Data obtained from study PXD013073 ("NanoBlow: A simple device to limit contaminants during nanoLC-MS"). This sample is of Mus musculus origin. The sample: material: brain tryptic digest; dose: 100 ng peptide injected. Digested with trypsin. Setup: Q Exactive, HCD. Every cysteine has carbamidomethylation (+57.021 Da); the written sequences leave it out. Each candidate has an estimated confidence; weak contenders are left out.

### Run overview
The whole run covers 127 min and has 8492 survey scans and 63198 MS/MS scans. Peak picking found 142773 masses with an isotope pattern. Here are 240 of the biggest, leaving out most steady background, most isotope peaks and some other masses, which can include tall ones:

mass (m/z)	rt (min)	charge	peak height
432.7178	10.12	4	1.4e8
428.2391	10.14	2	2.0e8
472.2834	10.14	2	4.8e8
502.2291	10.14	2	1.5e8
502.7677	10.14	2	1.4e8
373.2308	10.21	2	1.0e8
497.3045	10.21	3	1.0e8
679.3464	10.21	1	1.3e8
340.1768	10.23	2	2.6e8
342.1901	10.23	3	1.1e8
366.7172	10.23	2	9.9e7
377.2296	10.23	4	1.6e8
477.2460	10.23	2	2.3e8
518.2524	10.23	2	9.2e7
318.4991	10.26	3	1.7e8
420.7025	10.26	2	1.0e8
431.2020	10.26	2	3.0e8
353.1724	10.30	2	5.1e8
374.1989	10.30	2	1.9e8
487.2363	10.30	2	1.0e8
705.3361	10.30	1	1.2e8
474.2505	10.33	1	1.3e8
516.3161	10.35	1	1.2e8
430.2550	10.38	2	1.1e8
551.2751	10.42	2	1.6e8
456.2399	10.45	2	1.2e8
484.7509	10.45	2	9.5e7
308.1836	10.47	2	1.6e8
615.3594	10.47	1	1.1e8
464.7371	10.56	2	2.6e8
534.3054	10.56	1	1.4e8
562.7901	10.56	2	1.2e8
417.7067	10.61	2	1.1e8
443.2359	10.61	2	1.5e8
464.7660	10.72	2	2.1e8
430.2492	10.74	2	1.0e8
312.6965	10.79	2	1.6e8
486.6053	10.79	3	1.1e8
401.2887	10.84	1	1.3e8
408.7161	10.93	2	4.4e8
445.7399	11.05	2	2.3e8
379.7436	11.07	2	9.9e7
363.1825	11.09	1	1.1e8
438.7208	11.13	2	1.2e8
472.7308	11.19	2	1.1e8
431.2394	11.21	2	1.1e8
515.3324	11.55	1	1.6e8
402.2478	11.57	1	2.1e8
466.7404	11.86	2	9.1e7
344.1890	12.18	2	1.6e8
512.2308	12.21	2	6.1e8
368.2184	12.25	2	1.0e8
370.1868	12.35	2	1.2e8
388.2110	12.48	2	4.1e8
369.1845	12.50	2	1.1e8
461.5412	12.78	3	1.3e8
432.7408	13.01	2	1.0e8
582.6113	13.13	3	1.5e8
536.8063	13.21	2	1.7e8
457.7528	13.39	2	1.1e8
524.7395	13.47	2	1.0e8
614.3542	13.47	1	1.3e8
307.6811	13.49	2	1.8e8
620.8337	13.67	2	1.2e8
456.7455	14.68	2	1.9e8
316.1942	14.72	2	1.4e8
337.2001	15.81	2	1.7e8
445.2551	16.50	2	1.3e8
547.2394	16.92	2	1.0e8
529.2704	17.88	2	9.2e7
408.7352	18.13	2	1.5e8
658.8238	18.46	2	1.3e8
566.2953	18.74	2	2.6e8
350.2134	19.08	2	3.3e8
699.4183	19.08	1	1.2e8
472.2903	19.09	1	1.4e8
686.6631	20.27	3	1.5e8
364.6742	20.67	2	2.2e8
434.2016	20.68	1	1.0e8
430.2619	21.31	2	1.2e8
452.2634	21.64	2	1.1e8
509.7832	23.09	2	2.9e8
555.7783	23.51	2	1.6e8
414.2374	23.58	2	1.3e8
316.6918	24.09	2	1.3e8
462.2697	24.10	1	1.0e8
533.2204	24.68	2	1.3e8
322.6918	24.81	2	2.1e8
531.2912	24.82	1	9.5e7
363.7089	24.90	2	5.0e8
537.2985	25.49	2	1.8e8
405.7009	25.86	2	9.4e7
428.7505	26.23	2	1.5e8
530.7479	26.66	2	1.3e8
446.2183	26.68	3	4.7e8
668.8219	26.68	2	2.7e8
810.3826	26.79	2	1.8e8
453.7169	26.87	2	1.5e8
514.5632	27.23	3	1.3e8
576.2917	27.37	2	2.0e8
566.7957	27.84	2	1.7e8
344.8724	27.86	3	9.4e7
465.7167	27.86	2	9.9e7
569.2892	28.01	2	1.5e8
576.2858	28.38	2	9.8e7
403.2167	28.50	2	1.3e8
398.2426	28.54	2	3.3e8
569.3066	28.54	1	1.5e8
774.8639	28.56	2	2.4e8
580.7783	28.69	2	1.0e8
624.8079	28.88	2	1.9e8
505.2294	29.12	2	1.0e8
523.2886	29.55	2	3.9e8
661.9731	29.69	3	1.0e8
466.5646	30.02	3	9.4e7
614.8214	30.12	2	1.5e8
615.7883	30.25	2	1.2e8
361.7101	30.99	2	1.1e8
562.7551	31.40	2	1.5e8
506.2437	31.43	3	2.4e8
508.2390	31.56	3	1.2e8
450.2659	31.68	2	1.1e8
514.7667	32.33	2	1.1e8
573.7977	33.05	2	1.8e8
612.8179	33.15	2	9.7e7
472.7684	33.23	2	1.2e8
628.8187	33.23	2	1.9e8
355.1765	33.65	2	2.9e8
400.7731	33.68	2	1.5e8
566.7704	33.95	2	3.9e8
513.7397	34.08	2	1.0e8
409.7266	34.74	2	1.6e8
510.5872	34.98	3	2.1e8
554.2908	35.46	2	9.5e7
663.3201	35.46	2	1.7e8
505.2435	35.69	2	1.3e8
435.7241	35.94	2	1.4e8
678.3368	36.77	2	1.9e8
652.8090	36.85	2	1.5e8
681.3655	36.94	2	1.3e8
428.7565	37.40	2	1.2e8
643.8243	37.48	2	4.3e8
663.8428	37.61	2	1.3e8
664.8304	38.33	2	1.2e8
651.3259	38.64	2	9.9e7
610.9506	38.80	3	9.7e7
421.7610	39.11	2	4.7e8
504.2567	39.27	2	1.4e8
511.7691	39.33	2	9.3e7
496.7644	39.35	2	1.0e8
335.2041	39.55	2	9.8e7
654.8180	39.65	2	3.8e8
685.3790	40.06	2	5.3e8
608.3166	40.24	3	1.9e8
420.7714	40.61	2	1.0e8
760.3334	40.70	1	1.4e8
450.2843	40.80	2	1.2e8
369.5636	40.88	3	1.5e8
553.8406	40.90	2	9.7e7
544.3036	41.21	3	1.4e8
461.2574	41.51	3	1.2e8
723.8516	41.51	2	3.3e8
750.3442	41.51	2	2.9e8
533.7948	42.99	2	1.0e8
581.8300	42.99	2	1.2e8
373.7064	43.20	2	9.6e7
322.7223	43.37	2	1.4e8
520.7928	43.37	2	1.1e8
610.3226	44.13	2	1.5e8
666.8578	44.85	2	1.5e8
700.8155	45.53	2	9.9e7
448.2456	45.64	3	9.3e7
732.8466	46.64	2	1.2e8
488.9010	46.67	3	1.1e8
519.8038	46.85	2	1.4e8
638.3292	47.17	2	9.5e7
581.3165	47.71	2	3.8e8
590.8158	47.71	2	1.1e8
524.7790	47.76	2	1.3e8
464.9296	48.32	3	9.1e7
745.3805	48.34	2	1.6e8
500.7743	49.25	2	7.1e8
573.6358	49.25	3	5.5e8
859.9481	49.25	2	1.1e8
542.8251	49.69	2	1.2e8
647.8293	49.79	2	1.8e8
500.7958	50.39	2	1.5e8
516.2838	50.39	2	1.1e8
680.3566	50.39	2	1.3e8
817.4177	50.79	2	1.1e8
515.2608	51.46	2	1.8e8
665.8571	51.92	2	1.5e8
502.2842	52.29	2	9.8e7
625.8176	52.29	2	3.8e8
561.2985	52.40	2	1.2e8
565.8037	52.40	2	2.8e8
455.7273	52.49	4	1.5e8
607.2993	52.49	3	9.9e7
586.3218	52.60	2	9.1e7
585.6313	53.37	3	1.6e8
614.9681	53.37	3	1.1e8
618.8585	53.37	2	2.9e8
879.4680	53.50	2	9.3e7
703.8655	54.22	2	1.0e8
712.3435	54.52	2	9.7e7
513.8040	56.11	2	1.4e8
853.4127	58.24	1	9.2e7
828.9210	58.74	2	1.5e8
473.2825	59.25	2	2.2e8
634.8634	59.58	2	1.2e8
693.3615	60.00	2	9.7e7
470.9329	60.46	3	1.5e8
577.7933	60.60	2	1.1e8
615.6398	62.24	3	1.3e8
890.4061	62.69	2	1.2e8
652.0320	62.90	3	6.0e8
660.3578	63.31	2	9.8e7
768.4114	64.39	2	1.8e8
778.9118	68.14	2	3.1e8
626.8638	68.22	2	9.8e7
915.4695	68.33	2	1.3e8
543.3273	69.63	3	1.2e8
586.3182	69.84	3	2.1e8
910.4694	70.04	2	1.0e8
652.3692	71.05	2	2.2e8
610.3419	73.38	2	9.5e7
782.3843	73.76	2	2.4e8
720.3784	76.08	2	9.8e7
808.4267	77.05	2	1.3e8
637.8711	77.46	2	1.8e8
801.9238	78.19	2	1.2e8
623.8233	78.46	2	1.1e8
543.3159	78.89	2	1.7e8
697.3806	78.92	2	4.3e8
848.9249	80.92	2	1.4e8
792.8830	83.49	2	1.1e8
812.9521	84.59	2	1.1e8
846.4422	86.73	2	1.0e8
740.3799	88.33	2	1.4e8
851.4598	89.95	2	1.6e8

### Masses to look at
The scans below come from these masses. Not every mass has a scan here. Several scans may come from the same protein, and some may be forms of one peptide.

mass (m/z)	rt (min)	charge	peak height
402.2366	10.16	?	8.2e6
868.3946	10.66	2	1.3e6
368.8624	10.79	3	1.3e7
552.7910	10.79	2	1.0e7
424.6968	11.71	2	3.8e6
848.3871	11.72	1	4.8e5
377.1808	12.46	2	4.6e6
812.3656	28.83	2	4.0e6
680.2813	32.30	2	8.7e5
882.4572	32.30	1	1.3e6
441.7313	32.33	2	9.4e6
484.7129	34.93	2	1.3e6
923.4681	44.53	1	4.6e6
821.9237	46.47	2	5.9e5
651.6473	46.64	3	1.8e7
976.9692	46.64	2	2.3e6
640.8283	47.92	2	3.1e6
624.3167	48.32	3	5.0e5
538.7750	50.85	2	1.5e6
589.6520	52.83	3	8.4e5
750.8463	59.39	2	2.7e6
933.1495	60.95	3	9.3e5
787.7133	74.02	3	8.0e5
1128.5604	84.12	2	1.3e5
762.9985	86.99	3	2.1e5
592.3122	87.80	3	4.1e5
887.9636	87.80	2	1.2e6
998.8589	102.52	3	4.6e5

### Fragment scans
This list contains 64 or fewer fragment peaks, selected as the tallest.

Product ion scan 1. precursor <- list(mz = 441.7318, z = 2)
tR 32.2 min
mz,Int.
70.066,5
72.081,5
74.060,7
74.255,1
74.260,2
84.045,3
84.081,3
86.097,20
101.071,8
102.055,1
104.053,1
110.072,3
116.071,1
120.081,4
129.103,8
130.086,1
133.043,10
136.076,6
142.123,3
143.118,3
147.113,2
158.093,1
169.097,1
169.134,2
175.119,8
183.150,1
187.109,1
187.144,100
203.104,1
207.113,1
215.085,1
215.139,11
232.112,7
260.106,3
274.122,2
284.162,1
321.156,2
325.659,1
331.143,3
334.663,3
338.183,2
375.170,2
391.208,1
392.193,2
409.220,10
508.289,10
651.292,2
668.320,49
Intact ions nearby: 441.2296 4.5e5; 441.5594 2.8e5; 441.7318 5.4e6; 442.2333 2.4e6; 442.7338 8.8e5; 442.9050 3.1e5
Labelled peaks:
imm. V: 72.081
a1+: 74.060
imm. L/I: 86.097
imm. C(cam): 133.043
imm. Y: 136.076
y1-NH3+: 158.093
y1+: 175.119
a2+: 187.144
b2+: 215.139
internal CV-CO: 232.112
internal CV: 260.106
internal IC: 274.122
y2-NH3+: 321.156
internal CVA: 331.143
y5++: 334.663
y2+: 338.183
b3+: 375.170
y6++: 391.208
y3-NH3+: 392.193
y3+: 409.220
y4+: 508.289
y5-NH3+: 651.292
y5+: 668.320
Possible peptides:
1) TICVAYR, very strong
Protein: Plasma membrane calcium-transporting ATPase 2 (Atp2b2, Q9R0K7)

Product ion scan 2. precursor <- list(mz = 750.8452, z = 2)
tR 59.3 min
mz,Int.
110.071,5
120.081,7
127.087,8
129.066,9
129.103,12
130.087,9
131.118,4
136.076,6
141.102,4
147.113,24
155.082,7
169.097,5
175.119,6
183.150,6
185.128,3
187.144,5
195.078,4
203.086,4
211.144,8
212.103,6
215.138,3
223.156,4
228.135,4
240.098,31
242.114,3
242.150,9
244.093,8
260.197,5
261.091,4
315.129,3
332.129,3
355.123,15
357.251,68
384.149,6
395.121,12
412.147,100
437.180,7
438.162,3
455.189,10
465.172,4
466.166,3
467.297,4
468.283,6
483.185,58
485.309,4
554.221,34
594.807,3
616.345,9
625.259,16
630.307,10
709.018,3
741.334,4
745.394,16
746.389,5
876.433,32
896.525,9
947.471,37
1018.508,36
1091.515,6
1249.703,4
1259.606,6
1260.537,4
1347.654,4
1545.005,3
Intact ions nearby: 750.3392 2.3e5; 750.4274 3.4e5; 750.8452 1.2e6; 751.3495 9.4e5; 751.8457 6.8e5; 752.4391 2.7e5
Labelled peaks:
internal GA: 129.066
y1-H2O+: 129.103
y1-NH3+: 130.087
y1+: 147.113
internal PL-CO: 183.150
internal AM: 203.086
internal PL: 211.144
a2+: 212.103
b2+: 240.098
internal QD: 244.093
y2+: 260.197
internal ME: 261.091
internal DGAA: 315.129
internal AME: 332.129
b3+: 355.123
y3+: 357.251
b4-NH3+: 395.121
b4+: 412.147
a5+: 455.189
b5-H2O+: 465.172
y4-H2O+: 467.297
y4-NH3+: 468.283
b5+: 483.185
y4+: 485.309
b6+: 554.221
y5+: 616.345
b7+: 625.259
y6+: 745.394
y7+: 876.433
y8+: 947.471
y9+: 1018.508
Possible peptides:
1) (pyro)-QQDGAAAMEMQPLK, very strong
Protein: Plasma membrane calcium-transporting ATPase 2 (Atp2b2, Q9R0K7)

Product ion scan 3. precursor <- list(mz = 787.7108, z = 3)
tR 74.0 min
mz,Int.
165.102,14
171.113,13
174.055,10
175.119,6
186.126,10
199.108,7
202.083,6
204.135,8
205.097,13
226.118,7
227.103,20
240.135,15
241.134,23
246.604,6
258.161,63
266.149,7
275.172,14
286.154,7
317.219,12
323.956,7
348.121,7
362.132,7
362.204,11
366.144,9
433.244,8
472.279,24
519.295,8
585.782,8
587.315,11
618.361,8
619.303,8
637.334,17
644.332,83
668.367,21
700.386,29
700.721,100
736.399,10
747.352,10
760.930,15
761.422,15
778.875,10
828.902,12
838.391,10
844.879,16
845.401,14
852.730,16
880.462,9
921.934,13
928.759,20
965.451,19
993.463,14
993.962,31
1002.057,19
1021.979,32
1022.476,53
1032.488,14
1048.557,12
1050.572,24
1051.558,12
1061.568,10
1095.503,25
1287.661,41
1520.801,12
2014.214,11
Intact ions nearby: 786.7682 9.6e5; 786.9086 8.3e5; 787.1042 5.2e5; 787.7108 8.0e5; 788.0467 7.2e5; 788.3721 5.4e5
Labelled peaks:
b2+: 171.113
y2-H2O+: 186.126
y2+: 204.135
y3+: 275.172
y4+: 362.204
y5+: 433.244
y7+: 619.303
y15++: 828.902
y17++: 921.934
y18++: 965.451
y19++: 993.962
y20++: 1022.476
Possible peptides:
1) GLFGGSGQ(deam)TFDREELFGEASAGK, strong
Protein: Syntaxin-binding protein 5-like (Stxbp5l, Q5DQR4)

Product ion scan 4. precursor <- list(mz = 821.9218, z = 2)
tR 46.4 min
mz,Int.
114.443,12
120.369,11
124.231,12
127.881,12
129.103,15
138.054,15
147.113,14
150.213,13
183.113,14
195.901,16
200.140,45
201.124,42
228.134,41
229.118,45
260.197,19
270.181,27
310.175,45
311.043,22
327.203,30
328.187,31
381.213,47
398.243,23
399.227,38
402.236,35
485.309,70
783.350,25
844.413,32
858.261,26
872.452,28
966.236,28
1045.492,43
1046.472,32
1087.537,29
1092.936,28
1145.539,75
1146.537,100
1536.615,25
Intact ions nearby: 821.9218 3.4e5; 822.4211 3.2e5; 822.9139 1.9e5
Labelled peaks:
y1-H2O+: 129.103
y1+: 147.113
a2+: 201.124
b2+: 229.118
y2+: 260.197
internal VVA: 270.181
b3-H2O+: 310.175
b3+: 328.187
b4-H2O+: 381.213
b4+: 399.227
y5+: 485.309
y9+: 872.452
y12+: 1145.539
y12+ 13C: 1146.537
Possible peptides:
1) Q(deam)VVAVTGDGTNDGPALK, moderate
2) QVVAVTGDGTN(deam)DGPALK, very weak
Protein: Plasma membrane calcium-transporting ATPase 2 (Atp2b2, Q9R0K7) (or a close relative)

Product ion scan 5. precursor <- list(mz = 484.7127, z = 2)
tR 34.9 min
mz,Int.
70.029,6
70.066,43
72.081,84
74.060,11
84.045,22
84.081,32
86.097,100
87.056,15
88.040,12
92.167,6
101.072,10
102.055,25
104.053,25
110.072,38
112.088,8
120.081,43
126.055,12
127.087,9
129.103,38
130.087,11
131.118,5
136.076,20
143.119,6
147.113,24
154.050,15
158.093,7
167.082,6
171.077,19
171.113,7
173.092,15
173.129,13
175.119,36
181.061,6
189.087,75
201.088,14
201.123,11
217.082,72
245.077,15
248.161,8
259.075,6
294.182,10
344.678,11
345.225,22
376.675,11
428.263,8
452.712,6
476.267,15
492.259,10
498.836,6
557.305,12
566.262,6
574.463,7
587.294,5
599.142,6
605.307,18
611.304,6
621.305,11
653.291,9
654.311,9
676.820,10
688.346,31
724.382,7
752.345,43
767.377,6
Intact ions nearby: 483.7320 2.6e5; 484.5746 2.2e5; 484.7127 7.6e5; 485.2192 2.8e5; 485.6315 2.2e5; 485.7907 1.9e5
Labelled peaks:
imm. E-H2O: 84.045
imm. L/I: 86.097
imm. E: 102.055
imm. M: 104.053
imm. R-NH3: 112.088
y1-NH3+: 158.093
y1+: 175.119
a2+: 189.087
b2+: 217.082
y6-CH4SO++: 344.678
y3+: 345.225
y6++: 376.675
precursor-CH4SO++: 452.712
y4+: 476.267
y5-H2O+: 587.294
y5+: 605.307
y6-CH4SO+: 688.346
y6+: 752.345
Possible peptides:
1) SEM(ox)EMGLR, strong
Protein: Hexokinase-1 (Hk1, P17710)

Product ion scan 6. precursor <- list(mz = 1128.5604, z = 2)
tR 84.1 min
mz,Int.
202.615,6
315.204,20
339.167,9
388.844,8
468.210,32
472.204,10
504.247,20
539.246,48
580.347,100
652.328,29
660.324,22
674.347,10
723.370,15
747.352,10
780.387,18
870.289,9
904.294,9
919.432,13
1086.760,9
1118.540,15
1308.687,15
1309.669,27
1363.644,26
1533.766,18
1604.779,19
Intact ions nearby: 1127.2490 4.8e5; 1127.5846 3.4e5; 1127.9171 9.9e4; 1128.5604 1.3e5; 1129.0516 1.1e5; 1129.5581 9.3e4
Labelled peaks:
b3+: 339.167
b4+: 468.210
b5+: 539.246
b6+: 652.328
y6+: 660.324
b7+: 723.370
y7+: 747.352
b8+: 780.387
y9+: 919.432
y11+: 1118.540
y14+: 1363.644
y16+: 1533.766
y17+: 1604.779
Possible peptides:
1) (pyro)-QVQEAIAGISSAAQATSPTDEAK, very strong
Protein: Catenin alpha-2 (Ctnna2, Q61301)

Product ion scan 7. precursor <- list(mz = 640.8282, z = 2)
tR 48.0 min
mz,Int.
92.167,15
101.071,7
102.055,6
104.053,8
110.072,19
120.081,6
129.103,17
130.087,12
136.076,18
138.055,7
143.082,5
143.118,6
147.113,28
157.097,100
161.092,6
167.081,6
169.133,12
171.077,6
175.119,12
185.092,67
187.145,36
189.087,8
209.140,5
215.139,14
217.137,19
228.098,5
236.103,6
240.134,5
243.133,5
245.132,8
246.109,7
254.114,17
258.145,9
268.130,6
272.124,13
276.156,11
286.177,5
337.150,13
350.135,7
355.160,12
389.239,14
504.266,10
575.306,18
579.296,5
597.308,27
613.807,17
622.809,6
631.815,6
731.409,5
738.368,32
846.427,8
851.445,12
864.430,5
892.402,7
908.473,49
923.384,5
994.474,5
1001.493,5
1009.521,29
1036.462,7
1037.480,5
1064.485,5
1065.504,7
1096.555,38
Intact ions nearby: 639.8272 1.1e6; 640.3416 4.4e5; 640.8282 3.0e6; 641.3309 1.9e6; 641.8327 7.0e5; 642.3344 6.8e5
Labelled peaks:
imm. E: 102.055
imm. H: 110.072
y1-H2O+: 129.103
y1-NH3+: 130.087
y1+: 147.113
y2-H2O+: 258.145
y2+: 276.156
y3+: 389.239
y4+: 504.266
precursor-H2O++: 631.815
y6+: 738.368
b8+: 892.402
Possible peptides:
1) TVNLDPHDLEK, very strong
Protein: Armadillo repeat containing, X-linked 4 (Armcx4, E9PWM3)

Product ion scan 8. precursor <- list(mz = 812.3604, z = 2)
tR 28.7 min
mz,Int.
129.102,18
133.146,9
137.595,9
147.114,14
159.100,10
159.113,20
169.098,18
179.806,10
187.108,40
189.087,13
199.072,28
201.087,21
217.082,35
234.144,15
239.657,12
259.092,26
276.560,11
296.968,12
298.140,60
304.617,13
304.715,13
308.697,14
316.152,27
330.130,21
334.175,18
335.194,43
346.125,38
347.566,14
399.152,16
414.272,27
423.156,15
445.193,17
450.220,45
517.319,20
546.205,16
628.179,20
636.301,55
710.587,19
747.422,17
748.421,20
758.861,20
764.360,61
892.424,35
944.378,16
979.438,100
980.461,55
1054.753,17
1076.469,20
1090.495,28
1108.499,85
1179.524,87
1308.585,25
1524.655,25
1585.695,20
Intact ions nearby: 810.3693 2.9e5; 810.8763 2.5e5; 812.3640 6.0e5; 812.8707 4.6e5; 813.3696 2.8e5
Labelled peaks:
y1-H2O+: 129.102
y1+: 147.114
a2+: 159.113
b2-H2O+: 169.098
b2+: 187.108
internal TS: 189.087
internal SE-H2O: 199.072
internal EA: 201.087
internal SE: 217.082
y2+: 234.144
internal EE: 259.092
b3-H2O+: 298.140
b3+: 316.152
internal EEA: 330.130
y3+: 335.194
internal SEE: 346.125
b4+: 445.193
y4+: 450.220
y5+: 636.301
y6+: 764.360
y7+: 892.424
y8+: 979.438
y9-H2O+: 1090.495
y9+: 1108.499
y10+: 1179.524
y11+: 1308.585
y13+: 1524.655
Possible peptides:
1) VSEEAESQQWDTSK, very strong
Protein: Spectrin beta chain, non-erythrocytic 1 (Sptbn1, Q62261)

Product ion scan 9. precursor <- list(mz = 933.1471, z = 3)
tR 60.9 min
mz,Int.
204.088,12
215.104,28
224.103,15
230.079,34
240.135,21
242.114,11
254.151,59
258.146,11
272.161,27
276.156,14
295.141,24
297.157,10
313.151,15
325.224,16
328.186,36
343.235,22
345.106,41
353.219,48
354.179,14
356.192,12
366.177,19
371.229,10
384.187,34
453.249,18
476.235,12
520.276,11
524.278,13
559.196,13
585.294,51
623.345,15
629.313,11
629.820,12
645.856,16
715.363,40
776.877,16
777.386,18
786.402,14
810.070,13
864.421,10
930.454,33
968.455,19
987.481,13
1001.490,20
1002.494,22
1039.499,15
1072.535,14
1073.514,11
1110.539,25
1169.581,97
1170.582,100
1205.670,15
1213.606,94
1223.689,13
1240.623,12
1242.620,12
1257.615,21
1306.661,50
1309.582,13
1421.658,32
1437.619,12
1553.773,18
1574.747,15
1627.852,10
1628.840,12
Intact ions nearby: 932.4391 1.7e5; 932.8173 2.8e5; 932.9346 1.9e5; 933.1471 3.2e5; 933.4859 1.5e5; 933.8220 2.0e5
Labelled peaks: -
Possible peptides: unknown

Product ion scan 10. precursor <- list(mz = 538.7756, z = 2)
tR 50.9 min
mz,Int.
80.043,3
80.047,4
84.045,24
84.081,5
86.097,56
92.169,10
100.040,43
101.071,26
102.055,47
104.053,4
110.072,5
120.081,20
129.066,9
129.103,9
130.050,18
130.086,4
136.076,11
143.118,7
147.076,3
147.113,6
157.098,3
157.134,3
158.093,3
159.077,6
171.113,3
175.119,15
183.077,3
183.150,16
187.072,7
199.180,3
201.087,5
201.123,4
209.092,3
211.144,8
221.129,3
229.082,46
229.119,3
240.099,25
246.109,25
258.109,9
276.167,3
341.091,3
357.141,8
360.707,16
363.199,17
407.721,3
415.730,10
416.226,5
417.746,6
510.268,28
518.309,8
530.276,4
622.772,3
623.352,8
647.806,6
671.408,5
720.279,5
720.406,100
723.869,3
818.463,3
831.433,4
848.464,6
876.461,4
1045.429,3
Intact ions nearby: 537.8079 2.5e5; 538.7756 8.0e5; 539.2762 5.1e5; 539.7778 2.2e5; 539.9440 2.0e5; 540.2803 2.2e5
Labelled peaks:
imm. E-H2O: 84.045
imm. L/I: 86.097
b1+: 100.040
imm. Q: 101.071
imm. E: 102.055
imm. F: 120.081
y1-NH3+: 158.093
y1+: 175.119
internal PI-CO: 183.150
a2+: 201.087
internal PI: 211.144
b2+: 229.082
internal EQ-H2O: 240.099
internal EQ: 258.109
y2+: 276.167
b3+: 357.141
y6++: 360.707
y3+: 363.199
y7-H2O++: 415.730
y7-NH3++: 416.226
y4+: 510.268
y5+: 623.352
y6+: 720.406
y7-NH3+: 831.433
y7+: 848.464
Possible peptides:
1) (ac)-GEQPIFSTR, very strong
Protein: Homer protein homolog 1 (Homer1, Q9Z2Y3)

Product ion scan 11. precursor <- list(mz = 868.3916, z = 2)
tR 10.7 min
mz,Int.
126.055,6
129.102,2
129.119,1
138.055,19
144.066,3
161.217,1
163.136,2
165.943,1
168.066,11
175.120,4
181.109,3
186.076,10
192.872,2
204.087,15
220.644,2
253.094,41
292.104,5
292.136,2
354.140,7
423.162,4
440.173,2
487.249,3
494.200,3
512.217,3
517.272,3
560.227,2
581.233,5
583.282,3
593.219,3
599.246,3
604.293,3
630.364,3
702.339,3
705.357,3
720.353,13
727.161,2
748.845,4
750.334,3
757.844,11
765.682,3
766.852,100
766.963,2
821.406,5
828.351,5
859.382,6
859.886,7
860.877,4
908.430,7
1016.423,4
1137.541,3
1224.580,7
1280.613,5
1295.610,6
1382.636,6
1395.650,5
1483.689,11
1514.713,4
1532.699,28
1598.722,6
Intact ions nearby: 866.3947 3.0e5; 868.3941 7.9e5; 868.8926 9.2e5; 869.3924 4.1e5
Labelled peaks:
oxonium HexNAc fragment: 138.055
oxonium HexNAc fragment: 144.066
oxonium HexNAc-2H2O: 168.066
y1+: 175.120
oxonium HexNAc-H2O: 186.076
oxonium HexNAc: 204.087
b2+: 253.094
b3+: 354.140
b4-H2O+: 423.162
b5-H2O+: 494.200
b5+: 512.217
y5+: 517.272
b6-H2O+: 581.233
b6+: 599.246
y7+: 705.357
Y0++: 766.852
b8+: 828.351
b10+: 1016.423
y13+: 1280.613
y14+: 1395.650
Y0+: 1532.699
Possible peptides:
1) HDTSASTQSTPASSR + O-linked sugar of composition HexNAc1 (+203.079 Da) (site open), strong
Protein: Spectrin beta chain, non-erythrocytic 1 (Sptbn1, Q62261)

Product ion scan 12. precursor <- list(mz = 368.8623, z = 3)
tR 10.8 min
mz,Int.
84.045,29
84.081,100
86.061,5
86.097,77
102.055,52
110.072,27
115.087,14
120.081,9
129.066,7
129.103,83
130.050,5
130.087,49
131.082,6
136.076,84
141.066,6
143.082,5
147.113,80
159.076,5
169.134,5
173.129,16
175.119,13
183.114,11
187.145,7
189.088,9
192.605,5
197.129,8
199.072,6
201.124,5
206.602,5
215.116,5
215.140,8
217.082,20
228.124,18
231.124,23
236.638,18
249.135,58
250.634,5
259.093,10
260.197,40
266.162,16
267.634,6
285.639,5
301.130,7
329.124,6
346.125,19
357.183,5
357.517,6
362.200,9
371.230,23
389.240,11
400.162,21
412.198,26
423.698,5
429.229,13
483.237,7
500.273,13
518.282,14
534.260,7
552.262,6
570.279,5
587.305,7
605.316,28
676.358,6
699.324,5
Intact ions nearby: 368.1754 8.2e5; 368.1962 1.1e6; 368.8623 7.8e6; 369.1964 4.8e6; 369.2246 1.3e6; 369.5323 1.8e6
Labelled peaks:
imm. E-H2O: 84.045
imm. K-NH3: 84.081
imm. L/I: 86.097
imm. E: 102.055
imm. H: 110.072
y1-H2O+: 129.103
y1-NH3+: 130.087
internal AS-CO: 131.082
imm. Y: 136.076
internal AS-H2O: 141.066
y1+: 147.113
internal AS: 159.076
internal SE-CO: 189.088
internal SE-H2O: 199.072
b3-NH3++: 206.602
b3++: 215.116
internal SE: 217.082
b2-NH3+: 249.135
b4++: 250.634
internal EE: 259.093
y2+: 260.197
b2+: 266.162
b5-NH3++: 285.639
internal HY: 301.130
internal SEE: 346.125
y3-H2O+: 371.230
y3+: 389.240
b3-NH3+: 412.198
b3+: 429.229
b4-NH3+: 483.237
y4-H2O+: 500.273
y4+: 518.282
y5+: 605.316
y6+: 676.358
Possible peptides:
1) KHYASEEIK, very strong
Protein: Spectrin beta chain, non-erythrocytic 1 (Sptbn1, Q62261)

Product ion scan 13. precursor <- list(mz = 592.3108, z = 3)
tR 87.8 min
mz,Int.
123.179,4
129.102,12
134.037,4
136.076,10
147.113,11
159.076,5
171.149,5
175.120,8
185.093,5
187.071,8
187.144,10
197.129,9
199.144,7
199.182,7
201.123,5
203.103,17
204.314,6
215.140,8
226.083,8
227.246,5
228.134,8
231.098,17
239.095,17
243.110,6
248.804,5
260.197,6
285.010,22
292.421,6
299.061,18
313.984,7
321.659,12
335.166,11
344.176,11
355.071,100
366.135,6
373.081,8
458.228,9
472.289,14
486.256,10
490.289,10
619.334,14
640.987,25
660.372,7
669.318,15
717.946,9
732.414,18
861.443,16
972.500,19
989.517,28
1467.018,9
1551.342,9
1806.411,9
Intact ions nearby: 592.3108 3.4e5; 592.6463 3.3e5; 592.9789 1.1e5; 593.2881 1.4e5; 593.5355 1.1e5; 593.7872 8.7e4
Labelled peaks:
y1-H2O+: 129.102
y1+: 147.113
a2+: 203.103
b2+: 231.098
y2+: 260.197
b3+: 344.176
b4+: 458.228
y8-H2O++: 486.256
y4+: 490.289
y5+: 619.334
b6-H2O+: 669.318
y6+: 732.414
y8-NH3+: 972.500
y8+: 989.517
Possible peptides:
1) TELNQTVQELEETLK, very strong
Protein: Homer protein homolog 1 (Homer1, Q9Z2Y3)

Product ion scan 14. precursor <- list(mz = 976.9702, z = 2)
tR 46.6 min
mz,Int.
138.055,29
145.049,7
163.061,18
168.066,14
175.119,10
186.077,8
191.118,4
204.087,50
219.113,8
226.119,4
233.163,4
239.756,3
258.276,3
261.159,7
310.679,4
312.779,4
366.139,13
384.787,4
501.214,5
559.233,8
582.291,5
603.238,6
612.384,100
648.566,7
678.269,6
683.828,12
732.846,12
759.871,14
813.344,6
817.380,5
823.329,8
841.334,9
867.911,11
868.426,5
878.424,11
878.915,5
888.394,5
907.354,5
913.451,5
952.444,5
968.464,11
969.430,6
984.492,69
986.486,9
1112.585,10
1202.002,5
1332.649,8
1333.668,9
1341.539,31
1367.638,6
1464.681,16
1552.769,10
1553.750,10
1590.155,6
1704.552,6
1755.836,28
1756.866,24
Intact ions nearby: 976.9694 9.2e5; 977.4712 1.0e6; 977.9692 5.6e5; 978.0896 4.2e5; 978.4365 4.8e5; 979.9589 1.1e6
Labelled peaks:
y1+: 175.119
a2+: 191.118
b2+: 219.113
internal PQ: 226.119
internal KPCD: 501.214
b6-H2O+: 603.238
y5+: 612.384
b7+: 678.269
y13++: 759.871
a8+: 813.344
y14++: 817.380
b8-H2O+: 823.329
b8+: 841.334
y15++: 867.911
b9+: 969.430
y8+: 984.492
y9+: 1112.585
b12+: 1341.539
Possible peptides:
1) FATDGEGYKPCDPQVIR, very strong
Protein: Spectrin beta chain, non-erythrocytic 1 (Sptbn1, Q62261)

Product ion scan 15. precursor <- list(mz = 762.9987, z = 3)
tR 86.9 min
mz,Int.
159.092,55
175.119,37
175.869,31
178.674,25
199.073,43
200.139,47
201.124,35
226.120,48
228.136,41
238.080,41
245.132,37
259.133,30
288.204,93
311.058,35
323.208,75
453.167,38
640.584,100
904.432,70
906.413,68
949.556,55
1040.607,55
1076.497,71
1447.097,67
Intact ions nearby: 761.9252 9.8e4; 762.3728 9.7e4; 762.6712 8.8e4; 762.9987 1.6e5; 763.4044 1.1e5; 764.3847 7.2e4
Labelled peaks: -
Possible peptides: no reliable match

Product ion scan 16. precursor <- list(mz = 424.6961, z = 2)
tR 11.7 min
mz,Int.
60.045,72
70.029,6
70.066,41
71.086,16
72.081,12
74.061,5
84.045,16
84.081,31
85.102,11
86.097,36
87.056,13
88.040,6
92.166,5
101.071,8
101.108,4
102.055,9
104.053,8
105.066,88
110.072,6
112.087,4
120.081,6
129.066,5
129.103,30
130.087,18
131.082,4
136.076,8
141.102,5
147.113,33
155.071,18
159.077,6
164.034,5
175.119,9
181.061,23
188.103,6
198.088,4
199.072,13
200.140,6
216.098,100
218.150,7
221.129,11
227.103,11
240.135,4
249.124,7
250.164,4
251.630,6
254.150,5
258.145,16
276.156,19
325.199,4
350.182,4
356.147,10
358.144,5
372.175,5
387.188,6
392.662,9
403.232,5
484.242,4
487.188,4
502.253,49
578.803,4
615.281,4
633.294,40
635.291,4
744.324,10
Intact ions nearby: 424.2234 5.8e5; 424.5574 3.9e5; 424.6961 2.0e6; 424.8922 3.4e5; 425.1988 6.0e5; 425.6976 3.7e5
Labelled peaks:
a1+: 60.045
imm. P: 70.066
imm. E-H2O: 84.045
imm. K-NH3: 84.081
imm. Q: 101.071
imm. K: 101.108
imm. E: 102.055
imm. M: 104.053
y1-H2O+: 129.103
y1-NH3+: 130.087
y1+: 147.113
a2+: 188.103
b2-H2O+: 198.088
b2-NH3+: 199.072
b2+: 216.098
internal PE: 227.103
y4++: 251.630
y2-H2O+: 258.145
y2+: 276.156
internal PEE: 356.147
internal MPE: 358.144
y6-H2O++: 372.175
y3-H2O+: 387.188
y4-H2O+: 484.242
internal MPEE: 487.188
y4+: 502.253
y5-H2O+: 615.281
y5+: 633.294
y6-NH3+: 744.324
Possible peptides:
1) SQMPEEK, very strong
Protein: Plasma membrane calcium-transporting ATPase 2 (Atp2b2, Q9R0K7)

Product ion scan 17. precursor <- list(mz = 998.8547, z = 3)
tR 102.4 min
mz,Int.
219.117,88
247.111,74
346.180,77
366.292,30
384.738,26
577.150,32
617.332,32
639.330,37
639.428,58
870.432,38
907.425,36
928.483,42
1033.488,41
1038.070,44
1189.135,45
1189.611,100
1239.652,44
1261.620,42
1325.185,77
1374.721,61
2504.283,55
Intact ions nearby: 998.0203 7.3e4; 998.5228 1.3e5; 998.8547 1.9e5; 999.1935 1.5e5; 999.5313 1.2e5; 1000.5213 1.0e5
Labelled peaks:
a2+: 219.117
b2+: 247.111
b3+: 346.180
b6+: 617.332
b9-H2O+: 870.432
y10+: 1033.488
y23++: 1189.611
b13+: 1261.620
y26++: 1325.185
y27++: 1374.721
Possible peptides:
1) M(ox)VVTAVGVN(deam)SQTGIIFTLLGAGGEEEEKK, very weak
2) M(ox)VVTAVGVNSQ(deam)TGIIFTLLGAGGEEEEKK, very weak
Protein: Plasma membrane calcium-transporting ATPase 2 (Atp2b2, Q9R0K7) (or a close relative), if the peptide is right

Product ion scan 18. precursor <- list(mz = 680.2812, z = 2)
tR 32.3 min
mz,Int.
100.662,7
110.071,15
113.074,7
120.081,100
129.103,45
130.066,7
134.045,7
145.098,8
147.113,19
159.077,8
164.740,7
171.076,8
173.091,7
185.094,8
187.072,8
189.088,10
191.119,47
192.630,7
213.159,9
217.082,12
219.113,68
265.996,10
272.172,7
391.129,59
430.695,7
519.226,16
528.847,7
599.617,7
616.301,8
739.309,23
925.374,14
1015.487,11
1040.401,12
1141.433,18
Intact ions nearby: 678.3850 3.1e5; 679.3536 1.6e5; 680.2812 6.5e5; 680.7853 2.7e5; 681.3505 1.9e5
Labelled peaks:
imm. F: 120.081
y1+: 134.045
internal AT-CO: 145.098
internal GE-CO: 159.077
internal AT: 173.091
internal GE: 187.072
internal TD-CO: 189.088
a2+: 191.119
internal TD: 217.082
b2+: 219.113
y3+: 391.129
y4+: 519.226
y6+: 739.309
y8+: 925.374
y9+: 1040.401
Possible peptides:
1) FATDGEGYKPCD, very strong
Protein: Spectrin beta chain, non-erythrocytic 1 (Sptbn1, Q62261)

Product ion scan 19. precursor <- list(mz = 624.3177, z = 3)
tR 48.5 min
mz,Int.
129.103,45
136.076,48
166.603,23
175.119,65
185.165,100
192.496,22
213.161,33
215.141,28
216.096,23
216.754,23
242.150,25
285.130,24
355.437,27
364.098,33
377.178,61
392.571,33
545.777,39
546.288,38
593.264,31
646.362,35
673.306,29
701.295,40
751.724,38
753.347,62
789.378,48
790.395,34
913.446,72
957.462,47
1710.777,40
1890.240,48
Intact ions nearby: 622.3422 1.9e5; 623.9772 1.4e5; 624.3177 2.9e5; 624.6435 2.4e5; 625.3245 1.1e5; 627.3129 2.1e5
Labelled peaks: -
Possible peptides: none found

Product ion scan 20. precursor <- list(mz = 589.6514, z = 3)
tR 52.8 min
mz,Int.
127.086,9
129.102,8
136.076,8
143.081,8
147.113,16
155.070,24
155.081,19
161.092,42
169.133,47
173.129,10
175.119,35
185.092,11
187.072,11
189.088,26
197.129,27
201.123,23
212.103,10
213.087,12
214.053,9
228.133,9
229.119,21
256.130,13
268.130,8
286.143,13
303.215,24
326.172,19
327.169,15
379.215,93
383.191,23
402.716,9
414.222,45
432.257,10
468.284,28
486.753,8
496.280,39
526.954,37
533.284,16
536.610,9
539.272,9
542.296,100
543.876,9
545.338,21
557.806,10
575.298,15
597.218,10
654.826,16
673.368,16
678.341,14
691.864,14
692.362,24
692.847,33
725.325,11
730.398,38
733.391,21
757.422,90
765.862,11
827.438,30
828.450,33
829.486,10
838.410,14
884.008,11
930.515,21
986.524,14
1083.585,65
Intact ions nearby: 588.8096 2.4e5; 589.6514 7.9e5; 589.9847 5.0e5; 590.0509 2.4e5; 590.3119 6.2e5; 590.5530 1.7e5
Labelled peaks:
internal PG-CO: 127.086
internal PG: 155.081
a2+: 161.092
internal PV-CO: 169.133
y1+: 175.119
internal SP: 185.092
internal EG: 187.072
b2+: 189.088
internal PV: 197.129
internal VE-CO: 201.123
internal PD: 213.087
internal VE: 229.119
internal PGT: 256.130
b3-H2O+: 268.130
b3+: 286.143
y2+: 303.215
internal PVE: 326.172
internal PGTA: 327.169
y6++: 379.215
internal PVEG: 383.191
y3+: 432.257
internal PVEGL: 496.280
y15+++: 526.954
y10-H2O++: 533.284
y10++: 542.296
y4+: 545.338
y13++: 691.864
y6+: 757.422
y7+: 828.450
y9+: 986.524
y10+: 1083.585
Possible peptides:
1) TSPVEGLPGTAPDLEKR, very strong
Protein: Plasma membrane calcium-transporting ATPase 2 (Atp2b2, Q9R0K7)

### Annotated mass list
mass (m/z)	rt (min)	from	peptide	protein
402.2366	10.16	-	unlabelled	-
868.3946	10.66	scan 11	HDTSASTQSTPASSR and O-linked sugar of composition HexNAc1 (+203.079 Da), position not fixed by the fragments	Sptbn1
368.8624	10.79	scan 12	KHYASEEIK	Sptbn1
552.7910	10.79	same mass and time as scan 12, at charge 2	KHYASEEIK	Sptbn1
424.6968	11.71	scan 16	SQMPEEK	Atp2b2
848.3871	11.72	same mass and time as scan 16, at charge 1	SQMPEEK	Atp2b2
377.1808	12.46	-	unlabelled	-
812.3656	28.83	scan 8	VSEEAESQQWDTSK	Sptbn1
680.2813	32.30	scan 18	FATDGEGYKPCD	Sptbn1
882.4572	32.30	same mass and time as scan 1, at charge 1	TICVAYR	Atp2b2
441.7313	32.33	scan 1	TICVAYR	Atp2b2
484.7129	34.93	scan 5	SEM(ox)EMGLR	Hk1
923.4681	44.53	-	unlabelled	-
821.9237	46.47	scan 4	Q(deam)VVAVTGDGTNDGPALK (site uncertain)	Atp2b2 (or a close relative)
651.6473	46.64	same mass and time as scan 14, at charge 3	FATDGEGYKPCDPQVIR	Sptbn1
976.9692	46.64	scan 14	FATDGEGYKPCDPQVIR	Sptbn1
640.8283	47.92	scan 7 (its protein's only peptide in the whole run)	TVNLDPHDLEK	Armcx4 (rests on one peptide)
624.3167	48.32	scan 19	unlabelled	-
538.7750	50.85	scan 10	(ac)-GEQPIFSTR	Homer1
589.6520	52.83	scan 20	TSPVEGLPGTAPDLEKR	Atp2b2
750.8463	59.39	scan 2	(pyro)-QQDGAAAMEMQPLK	Atp2b2
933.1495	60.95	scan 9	unlabelled	-
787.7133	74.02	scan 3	GLFGGSGQ(deam)TFDREELFGEASAGK	Stxbp5l
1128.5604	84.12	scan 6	(pyro)-QVQEAIAGISSAAQATSPTDEAK	Ctnna2
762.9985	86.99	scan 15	unlabelled	-
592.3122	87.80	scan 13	TELNQTVQELEETLK	Homer1
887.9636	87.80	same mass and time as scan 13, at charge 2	TELNQTVQELEETLK	Homer1
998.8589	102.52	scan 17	M(ox)VVTAVGVN(deam)SQTGIIFTLLGAGGEEEEKK (only a guess)	Atp2b2 (or a close relative), if the peptide is right

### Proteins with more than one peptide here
- Scans 1, 2, 4, 16 and 20: 5 peptides of Plasma membrane calcium-transporting ATPase 2 (Atp2b2, Q9R0K7). These scans cover residues 62-78, 305-318, 544-550, 626-632 and 768-784 of its 1198 residues. 1 of the peptides could also come from a close relative. Scan 17 may belong here too.
- Scans 8, 11, 12, 14 and 18: 5 peptides of Spectrin beta chain, non-erythrocytic 1 (Sptbn1, Q62261). These scans cover residues 594-610, 1981-1989, 2109-2122 and 2310-2324 of its 2363 residues.
- Scans 10 and 13: 2 peptides of Homer protein homolog 1 (Homer1, Q9Z2Y3). These scans cover residues 2-10 and 259-273 of its 366 residues.